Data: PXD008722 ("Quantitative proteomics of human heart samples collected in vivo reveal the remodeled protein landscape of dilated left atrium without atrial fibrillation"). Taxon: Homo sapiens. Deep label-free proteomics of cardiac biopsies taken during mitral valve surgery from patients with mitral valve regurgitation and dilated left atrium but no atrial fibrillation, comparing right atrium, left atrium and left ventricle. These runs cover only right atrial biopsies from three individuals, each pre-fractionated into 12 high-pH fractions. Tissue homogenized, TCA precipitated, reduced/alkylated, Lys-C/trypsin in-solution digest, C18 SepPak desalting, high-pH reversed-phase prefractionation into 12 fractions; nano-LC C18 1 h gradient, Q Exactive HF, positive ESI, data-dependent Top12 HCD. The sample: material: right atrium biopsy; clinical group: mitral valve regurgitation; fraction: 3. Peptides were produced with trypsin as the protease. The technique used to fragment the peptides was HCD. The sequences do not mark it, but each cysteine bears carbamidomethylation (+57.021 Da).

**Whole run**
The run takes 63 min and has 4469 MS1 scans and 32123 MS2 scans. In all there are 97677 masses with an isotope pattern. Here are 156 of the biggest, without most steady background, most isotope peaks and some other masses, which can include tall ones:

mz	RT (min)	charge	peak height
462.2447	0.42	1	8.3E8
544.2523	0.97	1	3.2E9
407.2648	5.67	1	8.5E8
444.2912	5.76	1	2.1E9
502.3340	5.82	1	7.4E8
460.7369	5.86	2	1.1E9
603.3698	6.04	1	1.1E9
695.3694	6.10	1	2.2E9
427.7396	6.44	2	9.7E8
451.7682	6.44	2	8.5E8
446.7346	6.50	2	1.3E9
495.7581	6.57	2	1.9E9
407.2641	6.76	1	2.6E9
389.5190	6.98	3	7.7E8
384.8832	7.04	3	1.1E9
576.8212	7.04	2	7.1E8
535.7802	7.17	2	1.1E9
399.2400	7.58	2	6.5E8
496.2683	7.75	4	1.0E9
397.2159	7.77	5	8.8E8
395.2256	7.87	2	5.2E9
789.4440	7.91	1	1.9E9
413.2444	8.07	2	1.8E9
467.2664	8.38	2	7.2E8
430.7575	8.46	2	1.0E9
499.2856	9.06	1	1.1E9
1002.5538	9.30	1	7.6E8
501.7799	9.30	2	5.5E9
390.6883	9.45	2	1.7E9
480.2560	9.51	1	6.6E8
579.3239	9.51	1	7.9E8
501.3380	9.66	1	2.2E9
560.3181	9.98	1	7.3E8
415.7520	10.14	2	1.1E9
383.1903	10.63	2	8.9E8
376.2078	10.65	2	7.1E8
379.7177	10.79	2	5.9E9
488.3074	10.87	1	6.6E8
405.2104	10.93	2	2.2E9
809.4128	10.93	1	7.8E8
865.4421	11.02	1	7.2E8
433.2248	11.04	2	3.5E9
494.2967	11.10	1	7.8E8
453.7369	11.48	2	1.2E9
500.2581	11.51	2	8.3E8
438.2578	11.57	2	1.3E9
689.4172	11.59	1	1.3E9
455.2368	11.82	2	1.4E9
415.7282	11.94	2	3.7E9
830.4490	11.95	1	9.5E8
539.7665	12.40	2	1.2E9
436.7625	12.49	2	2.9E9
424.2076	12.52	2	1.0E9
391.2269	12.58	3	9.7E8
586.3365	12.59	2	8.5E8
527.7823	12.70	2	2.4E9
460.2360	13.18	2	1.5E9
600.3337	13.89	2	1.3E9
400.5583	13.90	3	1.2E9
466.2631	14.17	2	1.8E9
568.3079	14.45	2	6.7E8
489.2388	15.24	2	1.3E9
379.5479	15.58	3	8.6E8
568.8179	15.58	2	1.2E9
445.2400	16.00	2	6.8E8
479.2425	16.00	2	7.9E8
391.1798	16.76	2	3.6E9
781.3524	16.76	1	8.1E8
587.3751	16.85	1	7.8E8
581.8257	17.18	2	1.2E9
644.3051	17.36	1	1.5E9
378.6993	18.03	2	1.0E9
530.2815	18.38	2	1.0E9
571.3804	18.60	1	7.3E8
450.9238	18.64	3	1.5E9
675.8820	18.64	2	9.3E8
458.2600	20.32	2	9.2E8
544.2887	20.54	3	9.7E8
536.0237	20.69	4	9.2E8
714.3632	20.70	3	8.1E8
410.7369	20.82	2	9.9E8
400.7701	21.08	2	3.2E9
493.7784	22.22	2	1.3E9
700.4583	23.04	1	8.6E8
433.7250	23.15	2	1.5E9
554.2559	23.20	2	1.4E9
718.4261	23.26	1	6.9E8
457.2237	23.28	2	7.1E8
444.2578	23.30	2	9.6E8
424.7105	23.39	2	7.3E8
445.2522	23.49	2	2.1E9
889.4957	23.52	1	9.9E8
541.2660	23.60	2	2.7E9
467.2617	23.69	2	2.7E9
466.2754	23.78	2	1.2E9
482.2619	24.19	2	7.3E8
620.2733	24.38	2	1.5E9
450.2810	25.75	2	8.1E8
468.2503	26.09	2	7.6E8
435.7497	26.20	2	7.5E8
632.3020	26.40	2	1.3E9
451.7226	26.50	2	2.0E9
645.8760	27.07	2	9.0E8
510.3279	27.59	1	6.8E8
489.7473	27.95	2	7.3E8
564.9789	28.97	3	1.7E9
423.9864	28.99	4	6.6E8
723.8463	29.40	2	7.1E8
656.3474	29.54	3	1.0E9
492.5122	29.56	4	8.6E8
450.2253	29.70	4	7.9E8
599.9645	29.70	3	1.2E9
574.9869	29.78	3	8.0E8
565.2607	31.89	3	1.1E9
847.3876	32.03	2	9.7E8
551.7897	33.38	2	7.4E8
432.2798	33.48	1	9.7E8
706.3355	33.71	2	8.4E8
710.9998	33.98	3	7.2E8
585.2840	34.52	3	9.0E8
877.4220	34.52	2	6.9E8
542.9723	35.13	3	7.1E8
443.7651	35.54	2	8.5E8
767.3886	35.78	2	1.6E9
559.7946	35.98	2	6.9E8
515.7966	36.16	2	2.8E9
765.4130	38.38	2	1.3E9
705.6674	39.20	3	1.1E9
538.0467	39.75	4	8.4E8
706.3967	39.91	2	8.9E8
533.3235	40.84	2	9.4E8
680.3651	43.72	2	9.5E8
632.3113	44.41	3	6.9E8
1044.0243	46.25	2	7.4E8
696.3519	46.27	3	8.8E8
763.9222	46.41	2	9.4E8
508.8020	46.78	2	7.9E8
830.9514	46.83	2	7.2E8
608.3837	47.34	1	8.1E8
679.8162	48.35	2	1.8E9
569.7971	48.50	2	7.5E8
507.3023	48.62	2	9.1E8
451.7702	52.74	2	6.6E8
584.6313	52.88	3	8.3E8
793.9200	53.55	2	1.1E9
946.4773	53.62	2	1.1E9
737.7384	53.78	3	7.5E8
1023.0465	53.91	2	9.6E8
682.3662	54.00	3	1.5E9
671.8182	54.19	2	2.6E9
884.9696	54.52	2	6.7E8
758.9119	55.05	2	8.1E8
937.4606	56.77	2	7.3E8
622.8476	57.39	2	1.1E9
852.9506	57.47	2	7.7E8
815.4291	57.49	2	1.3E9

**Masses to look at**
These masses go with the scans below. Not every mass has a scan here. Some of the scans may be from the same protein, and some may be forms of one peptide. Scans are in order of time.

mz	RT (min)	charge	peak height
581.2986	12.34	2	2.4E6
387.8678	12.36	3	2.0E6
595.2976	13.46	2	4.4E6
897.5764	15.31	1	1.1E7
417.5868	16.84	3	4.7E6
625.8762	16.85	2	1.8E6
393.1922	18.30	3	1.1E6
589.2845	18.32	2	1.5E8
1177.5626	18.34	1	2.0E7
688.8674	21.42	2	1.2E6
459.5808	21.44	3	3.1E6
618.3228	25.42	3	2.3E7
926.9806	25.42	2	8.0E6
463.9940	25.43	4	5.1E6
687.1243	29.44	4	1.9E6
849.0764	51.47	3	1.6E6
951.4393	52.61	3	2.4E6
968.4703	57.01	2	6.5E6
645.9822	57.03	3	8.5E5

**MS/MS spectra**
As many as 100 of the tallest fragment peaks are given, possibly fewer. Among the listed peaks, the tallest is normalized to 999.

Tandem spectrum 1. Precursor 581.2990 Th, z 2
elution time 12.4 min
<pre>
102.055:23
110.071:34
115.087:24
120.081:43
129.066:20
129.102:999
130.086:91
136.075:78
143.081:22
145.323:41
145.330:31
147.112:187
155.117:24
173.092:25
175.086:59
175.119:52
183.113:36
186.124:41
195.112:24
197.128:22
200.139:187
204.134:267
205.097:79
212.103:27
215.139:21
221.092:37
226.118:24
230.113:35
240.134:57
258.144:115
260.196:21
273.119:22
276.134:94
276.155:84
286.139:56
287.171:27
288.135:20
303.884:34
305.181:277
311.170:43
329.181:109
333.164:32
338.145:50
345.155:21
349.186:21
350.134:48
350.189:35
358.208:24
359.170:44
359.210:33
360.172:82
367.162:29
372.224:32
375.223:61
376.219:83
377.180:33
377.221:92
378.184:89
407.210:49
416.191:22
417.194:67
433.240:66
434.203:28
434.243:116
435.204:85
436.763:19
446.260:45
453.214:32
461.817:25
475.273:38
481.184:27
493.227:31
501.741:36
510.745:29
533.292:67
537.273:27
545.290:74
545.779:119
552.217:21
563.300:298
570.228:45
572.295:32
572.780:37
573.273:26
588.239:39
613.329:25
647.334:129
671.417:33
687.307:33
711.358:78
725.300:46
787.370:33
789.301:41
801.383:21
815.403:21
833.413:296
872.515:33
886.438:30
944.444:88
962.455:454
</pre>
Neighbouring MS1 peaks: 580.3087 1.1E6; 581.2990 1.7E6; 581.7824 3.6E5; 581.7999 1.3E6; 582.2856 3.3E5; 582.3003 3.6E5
Matched peaks: 102.055 is Imm-E | 129.102 is y1-H2O+ | 130.086 is y1-NH3+ | 147.112 is y1+ | 183.113 is b2-NH3+ | 200.139 is b2+ | 258.144 is y2-H2O+ | 273.119 is internal NSA | 276.155 is y2+ | 311.170 is b3-H2O+ | 329.181 is b3+ | 375.223 is y3+ | 446.260 is y4+ | 533.292 is y5+ | 545.779 is y9++ | 572.295 is precursor-H2O++ | 572.780 is precursor-NH3++ | 647.334 is y6+ | 787.370 is b7+ | 815.403 is y7-H2O+ | 833.413 is y7+ | 886.438 is b8+ | 944.444 is y8-H2O+ | 962.455 is y8+
Matches:
- AKEWNSAVEK (prob. 99%)
From: Coiled-coil domain-containing protein 141 (CCDC141, Q6ZP82)

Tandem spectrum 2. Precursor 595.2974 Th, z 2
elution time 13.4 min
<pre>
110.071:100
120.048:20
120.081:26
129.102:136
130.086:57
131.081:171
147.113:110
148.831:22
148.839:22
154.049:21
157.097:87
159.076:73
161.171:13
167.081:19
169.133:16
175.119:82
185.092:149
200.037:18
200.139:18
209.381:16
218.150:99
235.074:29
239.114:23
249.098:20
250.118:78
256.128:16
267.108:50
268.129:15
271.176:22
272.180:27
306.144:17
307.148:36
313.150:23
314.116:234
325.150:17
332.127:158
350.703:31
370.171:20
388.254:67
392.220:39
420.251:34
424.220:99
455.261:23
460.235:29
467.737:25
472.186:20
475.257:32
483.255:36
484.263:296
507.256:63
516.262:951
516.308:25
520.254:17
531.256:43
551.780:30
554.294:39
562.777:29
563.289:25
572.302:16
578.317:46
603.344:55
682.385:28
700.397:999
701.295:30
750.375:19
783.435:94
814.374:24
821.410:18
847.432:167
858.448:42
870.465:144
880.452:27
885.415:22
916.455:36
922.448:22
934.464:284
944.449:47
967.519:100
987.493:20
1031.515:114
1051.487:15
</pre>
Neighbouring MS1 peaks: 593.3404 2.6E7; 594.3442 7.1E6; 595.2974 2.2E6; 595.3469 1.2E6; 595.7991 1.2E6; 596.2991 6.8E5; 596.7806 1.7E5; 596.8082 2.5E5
Matched peaks: 129.102 is y1-H2O+ | 130.086 is y1-NH3+ | 131.081 is a2+ | 147.113 is y1+ | 157.097 is internal PS-CO | 159.076 is b2+ | 167.081 is internal PS-H2O | 185.092 is internal PS | 200.139 is y2-H2O+ | 218.150 is y2+ | 235.074 is internal SM[+15.9949] | 256.128 is b3+ | 313.150 is internal PSQ | 314.116 is internal PSM[+15.9949]-H2O | 325.150 is b4-H2O+ | 332.127 is internal PSM[+15.9949] | 350.703 is y7++ | 370.171 is internal PSQG | 388.254 is y4+ | 392.220 is y8-CH4SO++ | 424.220 is y8++ | 467.737 is y9++ | 472.186 is b5-H2O+ | 483.255 is internal PSQGL | 484.263 is y10-CH4SO++ | 507.256 is y10-H2O++ | 516.262 is y10++ | 516.308 is y5+ | 551.780 is y11++ | 554.294 is internal PSQGLA | 603.344 is y6+ | 682.385 is y7-H2O+ | 700.397 is y7+ | 783.435 is y8-CH4SO+ | 847.432 is y8+ | 870.465 is y9-CH4SO+ | 916.455 is y9-H2O+ | 934.464 is y9+ | 967.519 is y10-CH4SO+ | 1031.515 is y10+
Matches:
- SAPSM[+15.9949]PSQGLAK (prob. 99%)
From: Myopalladin (MYPN, Q86TC9)

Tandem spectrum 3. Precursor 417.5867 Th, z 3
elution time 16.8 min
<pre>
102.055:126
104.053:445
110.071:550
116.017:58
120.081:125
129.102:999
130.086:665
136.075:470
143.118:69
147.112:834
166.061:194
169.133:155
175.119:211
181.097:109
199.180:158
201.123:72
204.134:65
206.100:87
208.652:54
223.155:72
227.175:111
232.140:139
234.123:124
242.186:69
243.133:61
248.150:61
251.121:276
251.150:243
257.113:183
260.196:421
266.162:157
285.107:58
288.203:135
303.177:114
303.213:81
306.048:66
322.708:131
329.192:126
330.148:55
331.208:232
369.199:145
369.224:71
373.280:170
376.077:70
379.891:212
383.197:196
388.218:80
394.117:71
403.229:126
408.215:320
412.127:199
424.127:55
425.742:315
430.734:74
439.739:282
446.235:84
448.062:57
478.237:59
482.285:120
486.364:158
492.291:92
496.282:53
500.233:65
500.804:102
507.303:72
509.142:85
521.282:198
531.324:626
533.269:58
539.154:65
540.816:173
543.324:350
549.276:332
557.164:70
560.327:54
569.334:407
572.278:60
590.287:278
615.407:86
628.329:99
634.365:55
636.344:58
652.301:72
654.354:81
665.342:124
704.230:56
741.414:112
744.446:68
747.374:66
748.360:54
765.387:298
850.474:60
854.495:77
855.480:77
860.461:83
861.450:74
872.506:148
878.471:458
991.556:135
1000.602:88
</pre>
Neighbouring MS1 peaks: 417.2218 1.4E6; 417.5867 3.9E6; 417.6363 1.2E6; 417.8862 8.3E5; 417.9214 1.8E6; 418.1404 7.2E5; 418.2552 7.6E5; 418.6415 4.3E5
Matched peaks: 102.055 is Imm-E | 110.071 is Imm-H | 129.102 is y1-H2O+ | 130.086 is y1-NH3+ | 147.112 is y1+ | 223.155 is a2+ | 242.186 is y2-H2O+ | 251.150 is b2+ | 260.196 is y2+ | 373.280 is y3+ | 379.891 is y9+++ | 383.197 is b6++ | 430.734 is b7-H2O++ | 439.739 is b7++ | 486.364 is y4+ | 492.291 is y8-NH3++ | 496.282 is b8++ | 500.233 is internal QEEL | 500.804 is y8++ | 507.303 is b4+ | 560.327 is y9-H2O++ | 569.334 is y9++ | 615.407 is y5+ | 636.344 is b5+ | 744.446 is y6+ | 747.374 is b6-H2O+ | 748.360 is b6-NH3+ | 765.387 is b6+ | 850.474 is a7+ | 854.495 is y7-H2O+ | 855.480 is y7-NH3+ | 860.461 is b7-H2O+ | 861.450 is b7-NH3+ | 872.506 is y7+ | 878.471 is b7+ | 991.556 is b8+ | 1000.602 is y8+
Matches:
- IHKQEELIIK (prob. 99%)
From: Coiled-coil domain-containing protein 141 (CCDC141, Q6ZP82)

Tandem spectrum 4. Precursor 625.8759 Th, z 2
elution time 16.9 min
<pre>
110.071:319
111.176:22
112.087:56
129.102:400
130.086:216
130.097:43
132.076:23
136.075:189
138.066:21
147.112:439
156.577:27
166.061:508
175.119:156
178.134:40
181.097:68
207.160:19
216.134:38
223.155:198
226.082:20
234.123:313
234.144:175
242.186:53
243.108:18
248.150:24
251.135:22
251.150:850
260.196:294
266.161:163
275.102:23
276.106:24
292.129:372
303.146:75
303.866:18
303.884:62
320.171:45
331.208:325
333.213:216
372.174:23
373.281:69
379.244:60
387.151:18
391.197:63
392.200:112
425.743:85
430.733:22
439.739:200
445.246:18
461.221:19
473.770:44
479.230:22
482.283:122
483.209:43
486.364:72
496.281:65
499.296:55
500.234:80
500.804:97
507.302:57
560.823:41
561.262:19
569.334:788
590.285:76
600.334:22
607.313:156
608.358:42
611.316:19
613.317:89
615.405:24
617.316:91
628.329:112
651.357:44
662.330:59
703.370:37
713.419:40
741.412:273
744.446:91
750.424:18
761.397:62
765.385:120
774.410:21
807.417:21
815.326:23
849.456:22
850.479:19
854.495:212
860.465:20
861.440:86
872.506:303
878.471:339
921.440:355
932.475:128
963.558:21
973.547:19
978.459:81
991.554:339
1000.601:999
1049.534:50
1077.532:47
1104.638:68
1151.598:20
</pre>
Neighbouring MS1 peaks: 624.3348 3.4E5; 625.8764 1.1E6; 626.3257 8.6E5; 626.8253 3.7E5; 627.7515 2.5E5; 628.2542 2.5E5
The same neutral mass as scan 3, in a different charge state and at about the same time. The peaks in common include that scan's y3+, y4+, y5+, y6+, y7+, y8+, y8++ and y9++.
Matched peaks: 110.071 is Imm-H | 129.102 is y1-H2O+ | 130.086 is y1-NH3+ | 147.112 is y1+ | 223.155 is a2+ | 242.186 is y2-H2O+ | 251.150 is b2+ | 260.196 is y2+ | 266.161 is internal HK | 372.174 is internal EEL | 373.281 is y3+ | 379.244 is b3+ | 387.151 is internal QEE | 430.733 is b7-H2O++ | 439.739 is b7++ | 486.364 is y4+ | 496.281 is b8++ | 500.234 is internal QEEL | 500.804 is y8++ | 507.302 is b4+ | 560.823 is y9-NH3++ | 569.334 is y9++ | 615.405 is y5+ | 744.446 is y6+ | 765.385 is b6+ | 850.479 is a7+ | 854.495 is y7-H2O+ | 860.465 is b7-H2O+ | 861.440 is b7-NH3+ | 872.506 is y7+ | 878.471 is b7+ | 963.558 is a8+ | 973.547 is b8-H2O+ | 991.554 is b8+ | 1000.601 is y8+ | 1104.638 is b9+
Matches:
- IHKQEELIIK (prob. 99%)
From: Coiled-coil domain-containing protein 141 (CCDC141, Q6ZP82)

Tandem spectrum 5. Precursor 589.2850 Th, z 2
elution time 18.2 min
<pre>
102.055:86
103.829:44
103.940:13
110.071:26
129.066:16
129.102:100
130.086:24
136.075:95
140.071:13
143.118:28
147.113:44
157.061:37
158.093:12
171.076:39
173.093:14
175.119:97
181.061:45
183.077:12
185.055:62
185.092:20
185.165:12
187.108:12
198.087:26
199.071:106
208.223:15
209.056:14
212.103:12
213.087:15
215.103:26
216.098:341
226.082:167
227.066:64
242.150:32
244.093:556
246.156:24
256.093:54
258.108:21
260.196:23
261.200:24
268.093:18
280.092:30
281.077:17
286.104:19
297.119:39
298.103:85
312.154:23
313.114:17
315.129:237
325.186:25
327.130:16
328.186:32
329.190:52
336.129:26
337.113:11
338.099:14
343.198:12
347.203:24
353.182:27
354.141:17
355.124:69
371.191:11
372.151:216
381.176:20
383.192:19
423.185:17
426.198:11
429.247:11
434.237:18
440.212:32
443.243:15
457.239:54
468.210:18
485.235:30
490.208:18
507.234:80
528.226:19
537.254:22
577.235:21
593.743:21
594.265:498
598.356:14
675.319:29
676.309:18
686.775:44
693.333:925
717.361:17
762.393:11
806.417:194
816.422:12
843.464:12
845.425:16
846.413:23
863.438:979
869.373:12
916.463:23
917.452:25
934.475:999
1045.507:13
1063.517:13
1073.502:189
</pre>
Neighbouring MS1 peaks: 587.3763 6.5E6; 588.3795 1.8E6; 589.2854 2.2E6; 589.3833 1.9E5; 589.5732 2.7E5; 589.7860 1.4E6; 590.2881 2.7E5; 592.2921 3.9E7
Matched peaks: 102.055 is Imm-E | 129.066 is internal AG | 158.093 is y1-NH3+ | 173.093 is internal TA | 175.119 is y1+ | 187.108 is internal VS | 216.098 is a2+ | 226.082 is b2-H2O+ | 227.066 is b2-NH3+ | 242.150 is internal AGI | 244.093 is b2+ | 246.156 is y2+ | 258.108 is internal EAG | 297.119 is b3-H2O+ | 298.103 is b3-NH3+ | 315.129 is b3+ | 329.190 is y3-H2O+ | 347.203 is y3+ | 354.141 is b4-H2O+ | 355.124 is b4-NH3+ | 371.191 is internal EAGI | 372.151 is b4+ | 457.239 is a5+ | 468.210 is b5-NH3+ | 485.235 is b5+ | 490.208 is y4-NH3+ | 507.234 is y4+ | 577.235 is y5-NH3+ | 594.265 is y5+ | 675.319 is y6-H2O+ | 676.309 is y6-NH3+ | 693.333 is y6+ | 806.417 is y7+ | 845.425 is y8-H2O+ | 846.413 is y8-NH3+ | 863.438 is y8+ | 916.463 is y9-H2O+ | 917.452 is y9-NH3+ | 934.475 is y9+ | 1045.507 is y10-H2O+ | 1063.517 is y10+
Matches:
- NEAGIVSCTAR (prob. 99%)
From: Myopalladin (MYPN, Q86TC9) (or a close relative)

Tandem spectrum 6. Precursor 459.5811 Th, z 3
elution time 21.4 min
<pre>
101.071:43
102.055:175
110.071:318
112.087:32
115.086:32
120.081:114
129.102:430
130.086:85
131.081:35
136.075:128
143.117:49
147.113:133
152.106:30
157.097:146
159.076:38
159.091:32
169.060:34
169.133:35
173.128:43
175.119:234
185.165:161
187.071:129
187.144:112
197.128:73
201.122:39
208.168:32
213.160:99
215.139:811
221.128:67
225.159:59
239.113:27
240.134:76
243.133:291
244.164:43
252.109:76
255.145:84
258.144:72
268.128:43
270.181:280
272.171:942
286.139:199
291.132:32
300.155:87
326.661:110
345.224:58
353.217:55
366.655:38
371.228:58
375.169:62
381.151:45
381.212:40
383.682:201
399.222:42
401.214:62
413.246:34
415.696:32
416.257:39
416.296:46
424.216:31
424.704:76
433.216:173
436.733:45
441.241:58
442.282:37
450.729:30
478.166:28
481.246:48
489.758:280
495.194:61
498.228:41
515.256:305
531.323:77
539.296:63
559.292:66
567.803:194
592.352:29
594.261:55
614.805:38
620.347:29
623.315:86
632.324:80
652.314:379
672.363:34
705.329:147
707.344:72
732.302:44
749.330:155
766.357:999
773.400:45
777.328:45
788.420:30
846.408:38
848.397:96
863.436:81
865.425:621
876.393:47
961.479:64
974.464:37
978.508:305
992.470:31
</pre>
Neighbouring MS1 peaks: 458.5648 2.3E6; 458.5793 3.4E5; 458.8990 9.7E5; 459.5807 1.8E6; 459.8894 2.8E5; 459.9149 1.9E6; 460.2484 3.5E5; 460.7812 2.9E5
Matched peaks: 102.055 is Imm-E | 110.071 is Imm-H | 112.087 is Imm-R-NH3 | 129.102 is internal GV-CO | 157.097 is internal GV | 159.076 is internal EG-CO | 169.060 is internal EG-H2O | 175.119 is y1+ | 185.165 is internal VL-CO | 187.071 is internal EG | 213.160 is internal VL | 215.139 is a2+ | 243.133 is b2+ | 252.109 is internal NH | 255.145 is y2-NH3+ | 268.128 is internal EGV-H2O | 270.181 is internal GVL | 272.171 is y2+ | 286.139 is internal EGV | 300.155 is b3+ | 326.661 is y5++ | 371.228 is a4+ | 375.169 is y6-NH3++ | 381.151 is internal HNE | 381.212 is b4-H2O+ | 383.682 is y6++ | 399.222 is b4+ | 401.214 is y3+ | 424.216 is y7-H2O++ | 424.704 is y7-NH3++ | 433.216 is y7++ | 481.246 is y8-NH3++ | 489.758 is y8++ | 495.194 is internal NHNE | 498.228 is y4-NH3+ | 515.256 is y4+ | 539.296 is y9++ | 559.292 is y10-NH3++ | 567.803 is y10++ | 623.315 is y11-H2O++ | 632.324 is y11++ | 652.314 is y5+ | 749.330 is y6-NH3+ | 766.357 is y6+ | 848.397 is y7-NH3+ | 865.425 is y7+ | 961.479 is y8-NH3+ | 978.508 is y8+
Matches:
- LEGVLVNHNEPR (prob. 99%)
From: Myopalladin (MYPN, Q86TC9)

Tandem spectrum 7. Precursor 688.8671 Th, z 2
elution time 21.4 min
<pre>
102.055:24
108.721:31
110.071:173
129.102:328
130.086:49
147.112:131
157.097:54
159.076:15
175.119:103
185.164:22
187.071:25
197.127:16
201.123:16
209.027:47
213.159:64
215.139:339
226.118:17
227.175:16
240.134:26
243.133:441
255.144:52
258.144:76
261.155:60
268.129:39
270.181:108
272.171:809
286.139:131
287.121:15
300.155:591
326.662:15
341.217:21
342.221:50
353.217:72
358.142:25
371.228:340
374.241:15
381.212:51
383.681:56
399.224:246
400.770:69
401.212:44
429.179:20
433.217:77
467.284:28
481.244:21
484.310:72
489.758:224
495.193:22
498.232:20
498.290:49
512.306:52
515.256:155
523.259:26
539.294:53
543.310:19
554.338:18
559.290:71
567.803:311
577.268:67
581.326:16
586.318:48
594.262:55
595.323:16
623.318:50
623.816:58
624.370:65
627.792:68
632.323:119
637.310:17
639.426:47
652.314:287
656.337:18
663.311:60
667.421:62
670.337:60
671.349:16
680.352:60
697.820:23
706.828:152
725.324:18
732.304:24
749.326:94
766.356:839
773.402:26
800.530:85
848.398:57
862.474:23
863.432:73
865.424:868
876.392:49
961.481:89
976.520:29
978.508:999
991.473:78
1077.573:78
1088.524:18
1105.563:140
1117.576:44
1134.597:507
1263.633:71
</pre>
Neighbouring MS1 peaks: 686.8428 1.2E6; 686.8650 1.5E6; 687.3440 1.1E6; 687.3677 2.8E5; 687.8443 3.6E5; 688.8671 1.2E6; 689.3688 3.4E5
The same neutral mass as scan 6, at another charge and at about the same time. Shared peaks include scan 6's y6++, y7+, y7++, y8+, y8++, y9++, y10++ and y11++.
Matched peaks: 102.055 is Imm-E | 110.071 is Imm-H | 129.102 is internal GV-CO | 157.097 is internal GV | 159.076 is internal EG-CO | 175.119 is y1+ | 185.164 is internal VL-CO | 187.071 is internal EG | 213.159 is internal VL | 215.139 is a2+ | 243.133 is b2+ | 255.144 is y2-NH3+ | 268.129 is internal EGV-H2O | 270.181 is internal GVL | 272.171 is y2+ | 286.139 is internal EGV | 300.155 is b3+ | 371.228 is a4+ | 381.212 is b4-H2O+ | 383.681 is y6++ | 399.224 is b4+ | 401.212 is y3+ | 433.217 is y7++ | 481.244 is y8-NH3++ | 484.310 is a5+ | 489.758 is y8++ | 495.193 is internal NHNE | 498.232 is y4-NH3+ | 512.306 is b5+ | 515.256 is y4+ | 539.294 is y9++ | 559.290 is y10-NH3++ | 567.803 is y10++ | 623.318 is y11-H2O++ | 623.816 is y11-NH3++ | 632.323 is y11++ | 652.314 is y5+ | 680.352 is precursor-NH3++ | 749.326 is y6-NH3+ | 766.356 is y6+ | 848.398 is y7-NH3+ | 862.474 is b8+ | 865.424 is y7+ | 961.481 is y8-NH3+ | 976.520 is b9+ | 978.508 is y8+ | 1077.573 is y9+ | 1088.524 is b10-NH3+ | 1105.563 is b10+ | 1117.576 is y10-NH3+ | 1134.597 is y10+ | 1263.633 is y11+
Matches:
- LEGVLVNHNEPR (prob. 99%)
From: Myopalladin (MYPN, Q86TC9)

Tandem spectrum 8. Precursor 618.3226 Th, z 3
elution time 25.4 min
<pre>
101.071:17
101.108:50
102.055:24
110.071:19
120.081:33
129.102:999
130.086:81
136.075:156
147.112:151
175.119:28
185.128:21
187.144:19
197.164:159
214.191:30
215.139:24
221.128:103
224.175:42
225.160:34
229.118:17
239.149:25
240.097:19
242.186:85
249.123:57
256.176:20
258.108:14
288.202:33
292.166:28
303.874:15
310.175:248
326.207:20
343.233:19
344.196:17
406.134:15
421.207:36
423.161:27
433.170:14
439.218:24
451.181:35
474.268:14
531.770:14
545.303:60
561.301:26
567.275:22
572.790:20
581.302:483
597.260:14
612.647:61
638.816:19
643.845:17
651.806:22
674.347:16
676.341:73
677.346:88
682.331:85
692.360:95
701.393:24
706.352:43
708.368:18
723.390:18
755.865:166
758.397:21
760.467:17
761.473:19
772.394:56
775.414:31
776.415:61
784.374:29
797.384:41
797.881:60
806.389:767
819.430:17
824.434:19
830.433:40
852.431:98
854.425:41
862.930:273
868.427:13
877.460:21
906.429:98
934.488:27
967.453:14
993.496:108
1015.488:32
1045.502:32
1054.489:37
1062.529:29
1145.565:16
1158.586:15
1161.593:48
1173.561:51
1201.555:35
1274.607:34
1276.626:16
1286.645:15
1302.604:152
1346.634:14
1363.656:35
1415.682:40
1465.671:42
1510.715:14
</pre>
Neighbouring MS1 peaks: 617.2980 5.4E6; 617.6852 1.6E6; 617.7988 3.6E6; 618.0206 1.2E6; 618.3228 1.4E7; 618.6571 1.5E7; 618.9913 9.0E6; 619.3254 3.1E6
Matched peaks: 101.071 is Imm-Q | 101.108 is a1+ | 102.055 is Imm-E | 120.081 is Imm-F | 129.102 is y1-H2O+ | 130.086 is y1-NH3+ | 136.075 is Imm-Y | 147.112 is y1+ | 187.144 is internal IT-CO | 214.191 is a2+ | 215.139 is internal IT | 221.128 is internal TF-CO | 224.175 is b2-H2O+ | 225.160 is b2-NH3+ | 240.097 is internal QE-H2O | 242.186 is b2+ | 249.123 is internal TF | 256.176 is internal VR | 258.108 is internal QE | 292.166 is y2-H2O+ | 310.175 is y2+ | 326.207 is b3-NH3+ | 343.233 is b3+ | 421.207 is y3-H2O+ | 439.218 is y3+ | 451.181 is internal TFSD | 474.268 is b8++ | 531.770 is y8++ | 567.275 is y4+ | 572.790 is y9-NH3++ | 581.302 is y9++ | 597.260 is internal PNQQE | 612.647 is precursor-NH3+++ | 638.816 is y10++ | 643.845 is b11++ | 674.347 is b6-H2O+ | 682.331 is y11++ | 692.360 is b6+ | 755.865 is y12++ | 772.394 is b13++ | 797.384 is y13-H2O++ | 797.881 is y13-NH3++ | 806.389 is y13++ | 854.425 is y14-NH3++ | 862.930 is y14++ | 906.429 is y7+ | 1045.502 is y8-NH3+ | 1062.529 is y8+ | 1161.593 is y9+ | 1276.626 is y10+ | 1346.634 is y11-NH3+ | 1363.656 is y11+ | 1510.715 is y12+
Matches:
- KITFSDVRPNQQEYK (prob. 99%)
From: Myopalladin (MYPN, Q86TC9)

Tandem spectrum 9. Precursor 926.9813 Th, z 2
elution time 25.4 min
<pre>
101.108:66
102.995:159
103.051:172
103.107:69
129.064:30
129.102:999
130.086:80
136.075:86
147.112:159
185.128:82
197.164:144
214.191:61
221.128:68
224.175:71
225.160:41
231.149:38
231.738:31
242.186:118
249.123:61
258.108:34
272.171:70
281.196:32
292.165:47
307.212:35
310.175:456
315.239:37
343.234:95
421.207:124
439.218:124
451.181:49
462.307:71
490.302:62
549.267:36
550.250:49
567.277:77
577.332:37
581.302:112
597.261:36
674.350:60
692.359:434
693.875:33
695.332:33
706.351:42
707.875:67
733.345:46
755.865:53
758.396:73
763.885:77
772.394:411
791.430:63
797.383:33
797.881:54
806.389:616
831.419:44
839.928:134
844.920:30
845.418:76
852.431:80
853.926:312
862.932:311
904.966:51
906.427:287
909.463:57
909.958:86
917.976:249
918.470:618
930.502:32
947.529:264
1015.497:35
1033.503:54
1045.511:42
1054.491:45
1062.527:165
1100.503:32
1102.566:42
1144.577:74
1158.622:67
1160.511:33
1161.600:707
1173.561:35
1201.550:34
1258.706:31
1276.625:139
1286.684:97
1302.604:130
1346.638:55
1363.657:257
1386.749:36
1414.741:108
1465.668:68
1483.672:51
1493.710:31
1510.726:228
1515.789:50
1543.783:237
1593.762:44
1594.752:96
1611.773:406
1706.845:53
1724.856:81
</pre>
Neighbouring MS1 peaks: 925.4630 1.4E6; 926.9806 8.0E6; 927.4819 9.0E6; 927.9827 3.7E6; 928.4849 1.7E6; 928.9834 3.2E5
Same neutral mass as scan 8, in a different charge state and at about the same time. The peaks in common include scan 8's y9+, y9++, y10+, y11+, y12+, y12++, y13++ and y14++.
Matched peaks: 101.108 is a1+ | 129.102 is y1-H2O+ | 130.086 is y1-NH3+ | 136.075 is Imm-Y | 147.112 is y1+ | 214.191 is a2+ | 221.128 is internal TF-CO | 224.175 is b2-H2O+ | 225.160 is b2-NH3+ | 242.186 is b2+ | 249.123 is internal TF | 258.108 is internal QE | 292.165 is y2-H2O+ | 310.175 is y2+ | 315.239 is a3+ | 343.234 is b3+ | 421.207 is y3-H2O+ | 439.218 is y3+ | 451.181 is internal TFSD | 462.307 is a4+ | 490.302 is b4+ | 549.267 is y4-H2O+ | 550.250 is y4-NH3+ | 567.277 is y4+ | 577.332 is b5+ | 581.302 is y9++ | 597.261 is internal PNQQE | 674.350 is b6-H2O+ | 692.359 is b6+ | 695.332 is y5+ | 707.875 is b12++ | 755.865 is y12++ | 763.885 is b13-NH3++ | 772.394 is b13++ | 791.430 is b7+ | 797.383 is y13-H2O++ | 797.881 is y13-NH3++ | 806.389 is y13++ | 844.920 is b14-H2O++ | 845.418 is b14-NH3++ | 853.926 is b14++ | 862.932 is y14++ | 906.427 is y7+ | 917.976 is precursor-H2O++ | 918.470 is precursor-NH3++ | 930.502 is b8-NH3+ | 947.529 is b8+ | 1045.511 is y8-NH3+ | 1062.527 is y8+ | 1144.577 is y9-NH3+ | 1158.622 is b10+ | 1161.600 is y9+ | 1276.625 is y10+ | 1286.684 is b11+ | 1346.638 is y11-NH3+ | 1363.657 is y11+ | 1386.749 is a12+ | 1414.741 is b12+ | 1493.710 is y12-NH3+ | 1510.726 is y12+ | 1515.789 is a13+ | 1543.783 is b13+ | 1593.762 is y13-H2O+ | 1594.752 is y13-NH3+ | 1611.773 is y13+ | 1706.845 is b14+ | 1724.856 is y14+
Matches:
- KITFSDVRPNQQEYK (prob. 99%)
From: Myopalladin (MYPN, Q86TC9)

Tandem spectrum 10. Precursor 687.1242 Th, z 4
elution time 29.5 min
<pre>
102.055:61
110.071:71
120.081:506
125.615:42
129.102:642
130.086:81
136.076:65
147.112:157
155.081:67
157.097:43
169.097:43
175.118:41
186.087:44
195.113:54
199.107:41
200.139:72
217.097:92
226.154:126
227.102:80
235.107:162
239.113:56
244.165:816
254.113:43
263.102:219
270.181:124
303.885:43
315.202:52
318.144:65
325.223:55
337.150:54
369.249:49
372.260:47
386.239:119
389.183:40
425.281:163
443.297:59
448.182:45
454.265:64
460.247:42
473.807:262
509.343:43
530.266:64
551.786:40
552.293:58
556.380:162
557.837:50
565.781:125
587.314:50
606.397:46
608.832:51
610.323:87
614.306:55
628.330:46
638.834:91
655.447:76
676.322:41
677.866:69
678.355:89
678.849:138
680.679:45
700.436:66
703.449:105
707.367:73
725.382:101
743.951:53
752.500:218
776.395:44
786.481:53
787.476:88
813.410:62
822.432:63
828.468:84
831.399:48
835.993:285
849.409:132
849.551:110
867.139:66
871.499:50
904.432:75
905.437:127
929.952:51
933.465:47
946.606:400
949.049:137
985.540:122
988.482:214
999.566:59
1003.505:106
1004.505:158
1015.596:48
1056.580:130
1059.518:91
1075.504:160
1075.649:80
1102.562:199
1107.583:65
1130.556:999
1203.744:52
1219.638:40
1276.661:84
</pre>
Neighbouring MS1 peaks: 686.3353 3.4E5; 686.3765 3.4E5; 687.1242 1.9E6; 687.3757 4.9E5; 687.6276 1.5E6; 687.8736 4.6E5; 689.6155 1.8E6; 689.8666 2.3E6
Matched peaks: 102.055 is Imm-E | 120.081 is Imm-F | 129.102 is y1-H2O+ | 130.086 is y1-NH3+ | 147.112 is y1+ | 186.087 is internal GQ | 195.113 is internal PP | 199.107 is internal TP | 200.139 is internal AK | 226.154 is y2-H2O+ | 227.102 is internal PE | 235.107 is a2+ | 244.165 is y2+ | 263.102 is b2+ | 270.181 is y5-NH3++ | 325.223 is internal PVK | 372.260 is y3+ | 425.281 is y8++ | 443.297 is y4+ | 448.182 is b4+ | 454.265 is internal PVKE | 473.807 is y9++ | 509.343 is internal PVLAK | 556.380 is y5+ | 606.397 is internal PPVLAK | 655.447 is y6+ | 700.436 is y13++ | 743.951 is y14++ | 752.500 is y7+ | 828.468 is y24+++ | 831.399 is b8-H2O+ | 835.993 is y16++ | 849.409 is b8+ | 849.551 is y8+ | 946.606 is y9+ | 949.049 is y18++ | 988.482 is b19-H2O++ | 999.566 is y19++ | 1075.504 is b10+ | 1075.649 is y10+ | 1203.744 is y11+
Matches:
- FN[+0.9840]GQATKTPEPSSPVKEPPPVLAKPK (prob. 98%)
From: Myopalladin (MYPN, Q86TC9)

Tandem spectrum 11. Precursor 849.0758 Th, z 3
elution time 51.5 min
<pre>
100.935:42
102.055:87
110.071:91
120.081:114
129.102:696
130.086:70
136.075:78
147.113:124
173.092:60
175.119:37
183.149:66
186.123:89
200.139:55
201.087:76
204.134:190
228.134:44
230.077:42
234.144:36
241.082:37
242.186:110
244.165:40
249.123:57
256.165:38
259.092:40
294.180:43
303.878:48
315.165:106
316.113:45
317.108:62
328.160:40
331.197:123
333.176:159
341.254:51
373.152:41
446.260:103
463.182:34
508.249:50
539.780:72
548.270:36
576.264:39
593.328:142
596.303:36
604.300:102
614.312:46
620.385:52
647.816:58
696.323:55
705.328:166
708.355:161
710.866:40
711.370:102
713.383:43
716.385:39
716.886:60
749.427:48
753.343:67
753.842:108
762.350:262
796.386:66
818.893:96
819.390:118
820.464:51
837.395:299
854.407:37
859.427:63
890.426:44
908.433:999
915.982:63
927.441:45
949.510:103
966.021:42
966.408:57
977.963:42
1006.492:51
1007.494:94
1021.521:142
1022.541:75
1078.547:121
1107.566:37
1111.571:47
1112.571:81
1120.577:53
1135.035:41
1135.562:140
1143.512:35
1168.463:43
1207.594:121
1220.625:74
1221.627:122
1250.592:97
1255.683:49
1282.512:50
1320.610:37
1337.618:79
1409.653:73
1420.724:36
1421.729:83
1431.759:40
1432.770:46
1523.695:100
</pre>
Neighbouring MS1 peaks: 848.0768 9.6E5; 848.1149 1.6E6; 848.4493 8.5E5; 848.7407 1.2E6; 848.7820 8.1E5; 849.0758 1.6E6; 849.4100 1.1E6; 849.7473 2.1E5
Matched peaks: 102.055 is Imm-E | 110.071 is Imm-H | 120.081 is Imm-F | 129.102 is y1-H2O+ | 130.086 is y1-NH3+ | 147.113 is y1+ | 173.092 is internal EA-CO | 186.123 is y2-H2O+ | 200.139 is internal NI-CO | 201.087 is internal EA | 204.134 is y2+ | 228.134 is internal NI | 230.077 is internal DN | 241.082 is internal EE-H2O | 242.186 is b2+ | 259.092 is internal EE | 315.165 is y3-H2O+ | 316.113 is internal AED | 317.108 is internal SDN | 333.176 is y3+ | 341.254 is b3+ | 446.260 is y4+ | 463.182 is internal AEDF | 539.780 is b10++ | 593.328 is y5+ | 604.300 is b11++ | 620.385 is b6+ | 647.816 is b12++ | 696.323 is b13-H2O++ | 705.328 is b13++ | 708.355 is y6+ | 749.427 is b7+ | 753.343 is b14-H2O++ | 753.842 is b14-NH3++ | 762.350 is b14++ | 818.893 is b15++ | 819.390 is y7-H2O+ | 820.464 is b8+ | 837.395 is y7+ | 854.407 is b16++ | 890.426 is y8-H2O+ | 908.433 is y8+ | 949.510 is b9+ | 1021.521 is y9+ | 1078.547 is b10+ | 1135.562 is y10+ | 1143.512 is y21-NH3++ | 1207.594 is b11+ | 1250.592 is y11+ | 1337.618 is y12+ | 1409.653 is b13+ | 1523.695 is b14+
Matches:
- LKVAAHEAEEESDNIAEDFLEGK selected as M+1 (prob. 99%)
From: Vacuolar protein sorting-associated protein 37A (VPS37A, Q8NEZ2)

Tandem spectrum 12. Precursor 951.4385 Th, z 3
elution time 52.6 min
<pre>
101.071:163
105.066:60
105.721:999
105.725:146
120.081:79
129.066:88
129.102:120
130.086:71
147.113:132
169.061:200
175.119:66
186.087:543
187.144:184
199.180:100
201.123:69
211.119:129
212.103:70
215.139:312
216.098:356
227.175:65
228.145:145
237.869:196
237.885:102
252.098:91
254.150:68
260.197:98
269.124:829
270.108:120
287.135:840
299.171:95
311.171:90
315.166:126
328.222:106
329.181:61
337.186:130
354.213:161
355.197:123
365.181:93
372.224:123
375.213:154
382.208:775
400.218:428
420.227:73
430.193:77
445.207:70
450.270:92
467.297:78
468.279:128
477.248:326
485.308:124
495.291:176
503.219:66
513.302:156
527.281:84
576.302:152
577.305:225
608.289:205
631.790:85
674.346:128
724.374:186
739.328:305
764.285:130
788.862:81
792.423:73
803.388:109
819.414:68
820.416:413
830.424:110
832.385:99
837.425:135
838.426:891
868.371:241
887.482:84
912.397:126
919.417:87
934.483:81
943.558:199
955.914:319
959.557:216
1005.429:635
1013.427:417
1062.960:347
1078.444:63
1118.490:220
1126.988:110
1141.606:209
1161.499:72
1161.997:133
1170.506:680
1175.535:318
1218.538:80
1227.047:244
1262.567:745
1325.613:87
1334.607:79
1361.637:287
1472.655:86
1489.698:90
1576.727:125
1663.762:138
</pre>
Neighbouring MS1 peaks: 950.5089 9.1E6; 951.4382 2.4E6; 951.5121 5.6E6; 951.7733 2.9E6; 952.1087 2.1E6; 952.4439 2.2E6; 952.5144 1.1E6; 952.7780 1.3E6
Matched peaks: 101.071 is Imm-Q | 129.102 is y1-H2O+ | 130.086 is y1-NH3+ | 147.113 is y1+ | 169.061 is b2-NH3+ | 186.087 is b2+ | 187.144 is internal TL-CO | 199.180 is internal LI-CO | 201.123 is internal IS | 215.139 is internal TL | 216.098 is internal SQ | 227.175 is internal LI | 260.197 is y2+ | 269.124 is b3-H2O+ | 270.108 is b3-NH3+ | 287.135 is b3+ | 311.171 is internal ISQ-H2O | 315.166 is internal SQV | 328.222 is internal TLI | 329.181 is internal ISQ | 372.224 is a4+ | 382.208 is b4-H2O+ | 400.218 is b4+ | 420.227 is y3+ | 430.193 is internal SQVD | 477.248 is y4+ | 485.308 is a5+ | 495.291 is b5-H2O+ | 503.219 is y8++ | 513.302 is b5+ | 608.289 is y5+ | 631.790 is y11++ | 739.328 is y6+ | 788.862 is y14++ | 832.385 is y15++ | 868.371 is y7+ | 912.397 is y16++ | 955.914 is y17++ | 1005.429 is y8+ | 1013.427 is y18++ | 1062.960 is y19++ | 1126.988 is y20++ | 1161.499 is y21-H2O++ | 1161.997 is y21-NH3++ | 1170.506 is y21++ | 1175.535 is y10+ | 1218.538 is y22-NH3++ | 1227.047 is y22++ | 1262.567 is y11+ | 1361.637 is y12+ | 1472.655 is y13-NH3+ | 1489.698 is y13+ | 1576.727 is y14+ | 1663.762 is y15+
Matches:
- GQTLISQVDSCSSQVSGIHEMMGCIK (prob. 99%)
From: Coiled-coil domain-containing protein 141 (CCDC141, Q6ZP82)

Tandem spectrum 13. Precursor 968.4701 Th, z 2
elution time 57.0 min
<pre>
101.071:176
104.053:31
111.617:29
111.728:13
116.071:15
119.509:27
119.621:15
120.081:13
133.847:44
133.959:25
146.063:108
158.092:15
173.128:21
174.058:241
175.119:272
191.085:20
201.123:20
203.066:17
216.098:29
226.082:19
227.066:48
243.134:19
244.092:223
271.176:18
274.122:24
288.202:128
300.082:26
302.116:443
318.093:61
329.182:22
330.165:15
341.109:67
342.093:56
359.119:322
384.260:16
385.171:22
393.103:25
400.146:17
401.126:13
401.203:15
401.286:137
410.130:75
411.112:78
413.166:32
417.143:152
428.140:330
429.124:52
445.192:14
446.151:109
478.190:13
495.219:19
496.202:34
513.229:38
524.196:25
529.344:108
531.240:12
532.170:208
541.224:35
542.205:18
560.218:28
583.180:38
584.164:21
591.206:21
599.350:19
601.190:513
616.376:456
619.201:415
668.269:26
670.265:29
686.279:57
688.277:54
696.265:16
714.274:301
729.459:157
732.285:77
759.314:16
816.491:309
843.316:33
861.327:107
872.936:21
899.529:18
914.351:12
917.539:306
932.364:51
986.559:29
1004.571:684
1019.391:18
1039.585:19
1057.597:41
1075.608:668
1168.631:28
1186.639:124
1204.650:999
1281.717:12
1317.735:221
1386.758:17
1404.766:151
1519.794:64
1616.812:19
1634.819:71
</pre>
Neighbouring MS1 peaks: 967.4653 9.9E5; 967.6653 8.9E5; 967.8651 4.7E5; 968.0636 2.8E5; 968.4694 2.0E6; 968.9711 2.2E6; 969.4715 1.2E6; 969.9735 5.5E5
Matched peaks: 101.071 is Imm-Q | 104.053 is Imm-M | 146.063 is a1+ | 158.092 is y1-NH3+ | 173.128 is internal SI-CO | 174.058 is b1+ | 175.119 is y1+ | 201.123 is internal SI | 203.066 is internal DS | 216.098 is internal SQ | 243.134 is internal IE | 244.092 is internal QD | 271.176 is y2-NH3+ | 274.122 is a2+ | 288.202 is y2+ | 300.082 is internal DDS-H2O | 302.116 is b2+ | 318.093 is internal DDS | 329.182 is internal ISQ | 330.165 is internal SIE | 359.119 is internal QDD | 384.260 is y3-NH3+ | 401.203 is internal SIEA | 401.286 is y3+ | 417.143 is b3+ | 445.192 is internal DSIE | 446.151 is internal QDDS | 529.344 is y4+ | 532.170 is b4+ | 591.206 is a5+ | 599.350 is y5-NH3+ | 601.190 is b5-H2O+ | 616.376 is y5+ | 619.201 is b5+ | 714.274 is b6-H2O+ | 729.459 is y6+ | 732.285 is b6+ | 816.491 is y7+ | 843.316 is b7-H2O+ | 861.327 is b7+ | 872.936 is y16-H2O++ | 899.529 is y8-H2O+ | 914.351 is b8-H2O+ | 917.539 is y8+ | 932.364 is b8+ | 986.559 is y9-H2O+ | 1004.571 is y9+ | 1019.391 is b9+ | 1057.597 is y10-H2O+ | 1075.608 is y10+ | 1186.639 is y11-H2O+ | 1204.650 is y11+ | 1317.735 is y12+ | 1386.758 is y13-H2O+ | 1404.766 is y13+ | 1519.794 is y14+ | 1616.812 is y15-H2O+ | 1634.819 is y15+
Matches:
- [+42.0106]-MQDDSIEASTSISQLLR (prob. 99%)
From: Myopalladin (MYPN, Q86TC9)

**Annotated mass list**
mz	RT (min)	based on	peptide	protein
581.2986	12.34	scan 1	AKEWNSAVEK	CCDC141
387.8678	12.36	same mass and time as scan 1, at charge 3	AKEWNSAVEK	CCDC141
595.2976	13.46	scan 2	SAPSM[+15.9949]PSQGLAK	MYPN
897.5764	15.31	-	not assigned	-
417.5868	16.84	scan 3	IHKQEELIIK	CCDC141
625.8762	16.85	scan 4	IHKQEELIIK	CCDC141
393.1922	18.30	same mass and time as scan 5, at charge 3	NEAGIVSCTAR	MYPN (or a close relative)
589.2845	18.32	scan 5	NEAGIVSCTAR	MYPN (or a close relative)
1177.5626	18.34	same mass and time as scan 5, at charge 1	NEAGIVSCTAR	MYPN (or a close relative)
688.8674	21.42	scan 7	LEGVLVNHNEPR	MYPN
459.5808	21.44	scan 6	LEGVLVNHNEPR	MYPN
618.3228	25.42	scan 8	KITFSDVRPNQQEYK	MYPN
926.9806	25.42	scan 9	KITFSDVRPNQQEYK	MYPN
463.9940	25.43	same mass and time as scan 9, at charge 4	KITFSDVRPNQQEYK	MYPN
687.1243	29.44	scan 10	FN[+0.9840]GQATKTPEPSSPVKEPPPVLAKPK	MYPN
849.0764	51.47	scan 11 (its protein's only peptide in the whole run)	LKVAAHEAEEESDNIAEDFLEGK selected as M+1	VPS37A (rests on one peptide)
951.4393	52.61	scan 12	GQTLISQVDSCSSQVSGIHEMMGCIK	CCDC141
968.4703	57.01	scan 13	[+42.0106]-MQDDSIEASTSISQLLR	MYPN
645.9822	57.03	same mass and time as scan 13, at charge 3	[+42.0106]-MQDDSIEASTSISQLLR	MYPN

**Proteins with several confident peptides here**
- Scans 1, 3, 4 and 12: 3 peptides of Coiled-coil domain-containing protein 141 (CCDC141, Q6ZP82). These scans cover residues 288-307 and 411-436 of its 1530 residues.
- Scans 2, 5, 6, 7, 8, 9, 10 and 13: 6 peptides of Myopalladin (MYPN, Q86TC9). These scans cover residues 1-17, 578-589, 632-657, 851-862, 890-904 and 1250-1260 of its 1320 residues. 1 of the peptides could also come from a close relative.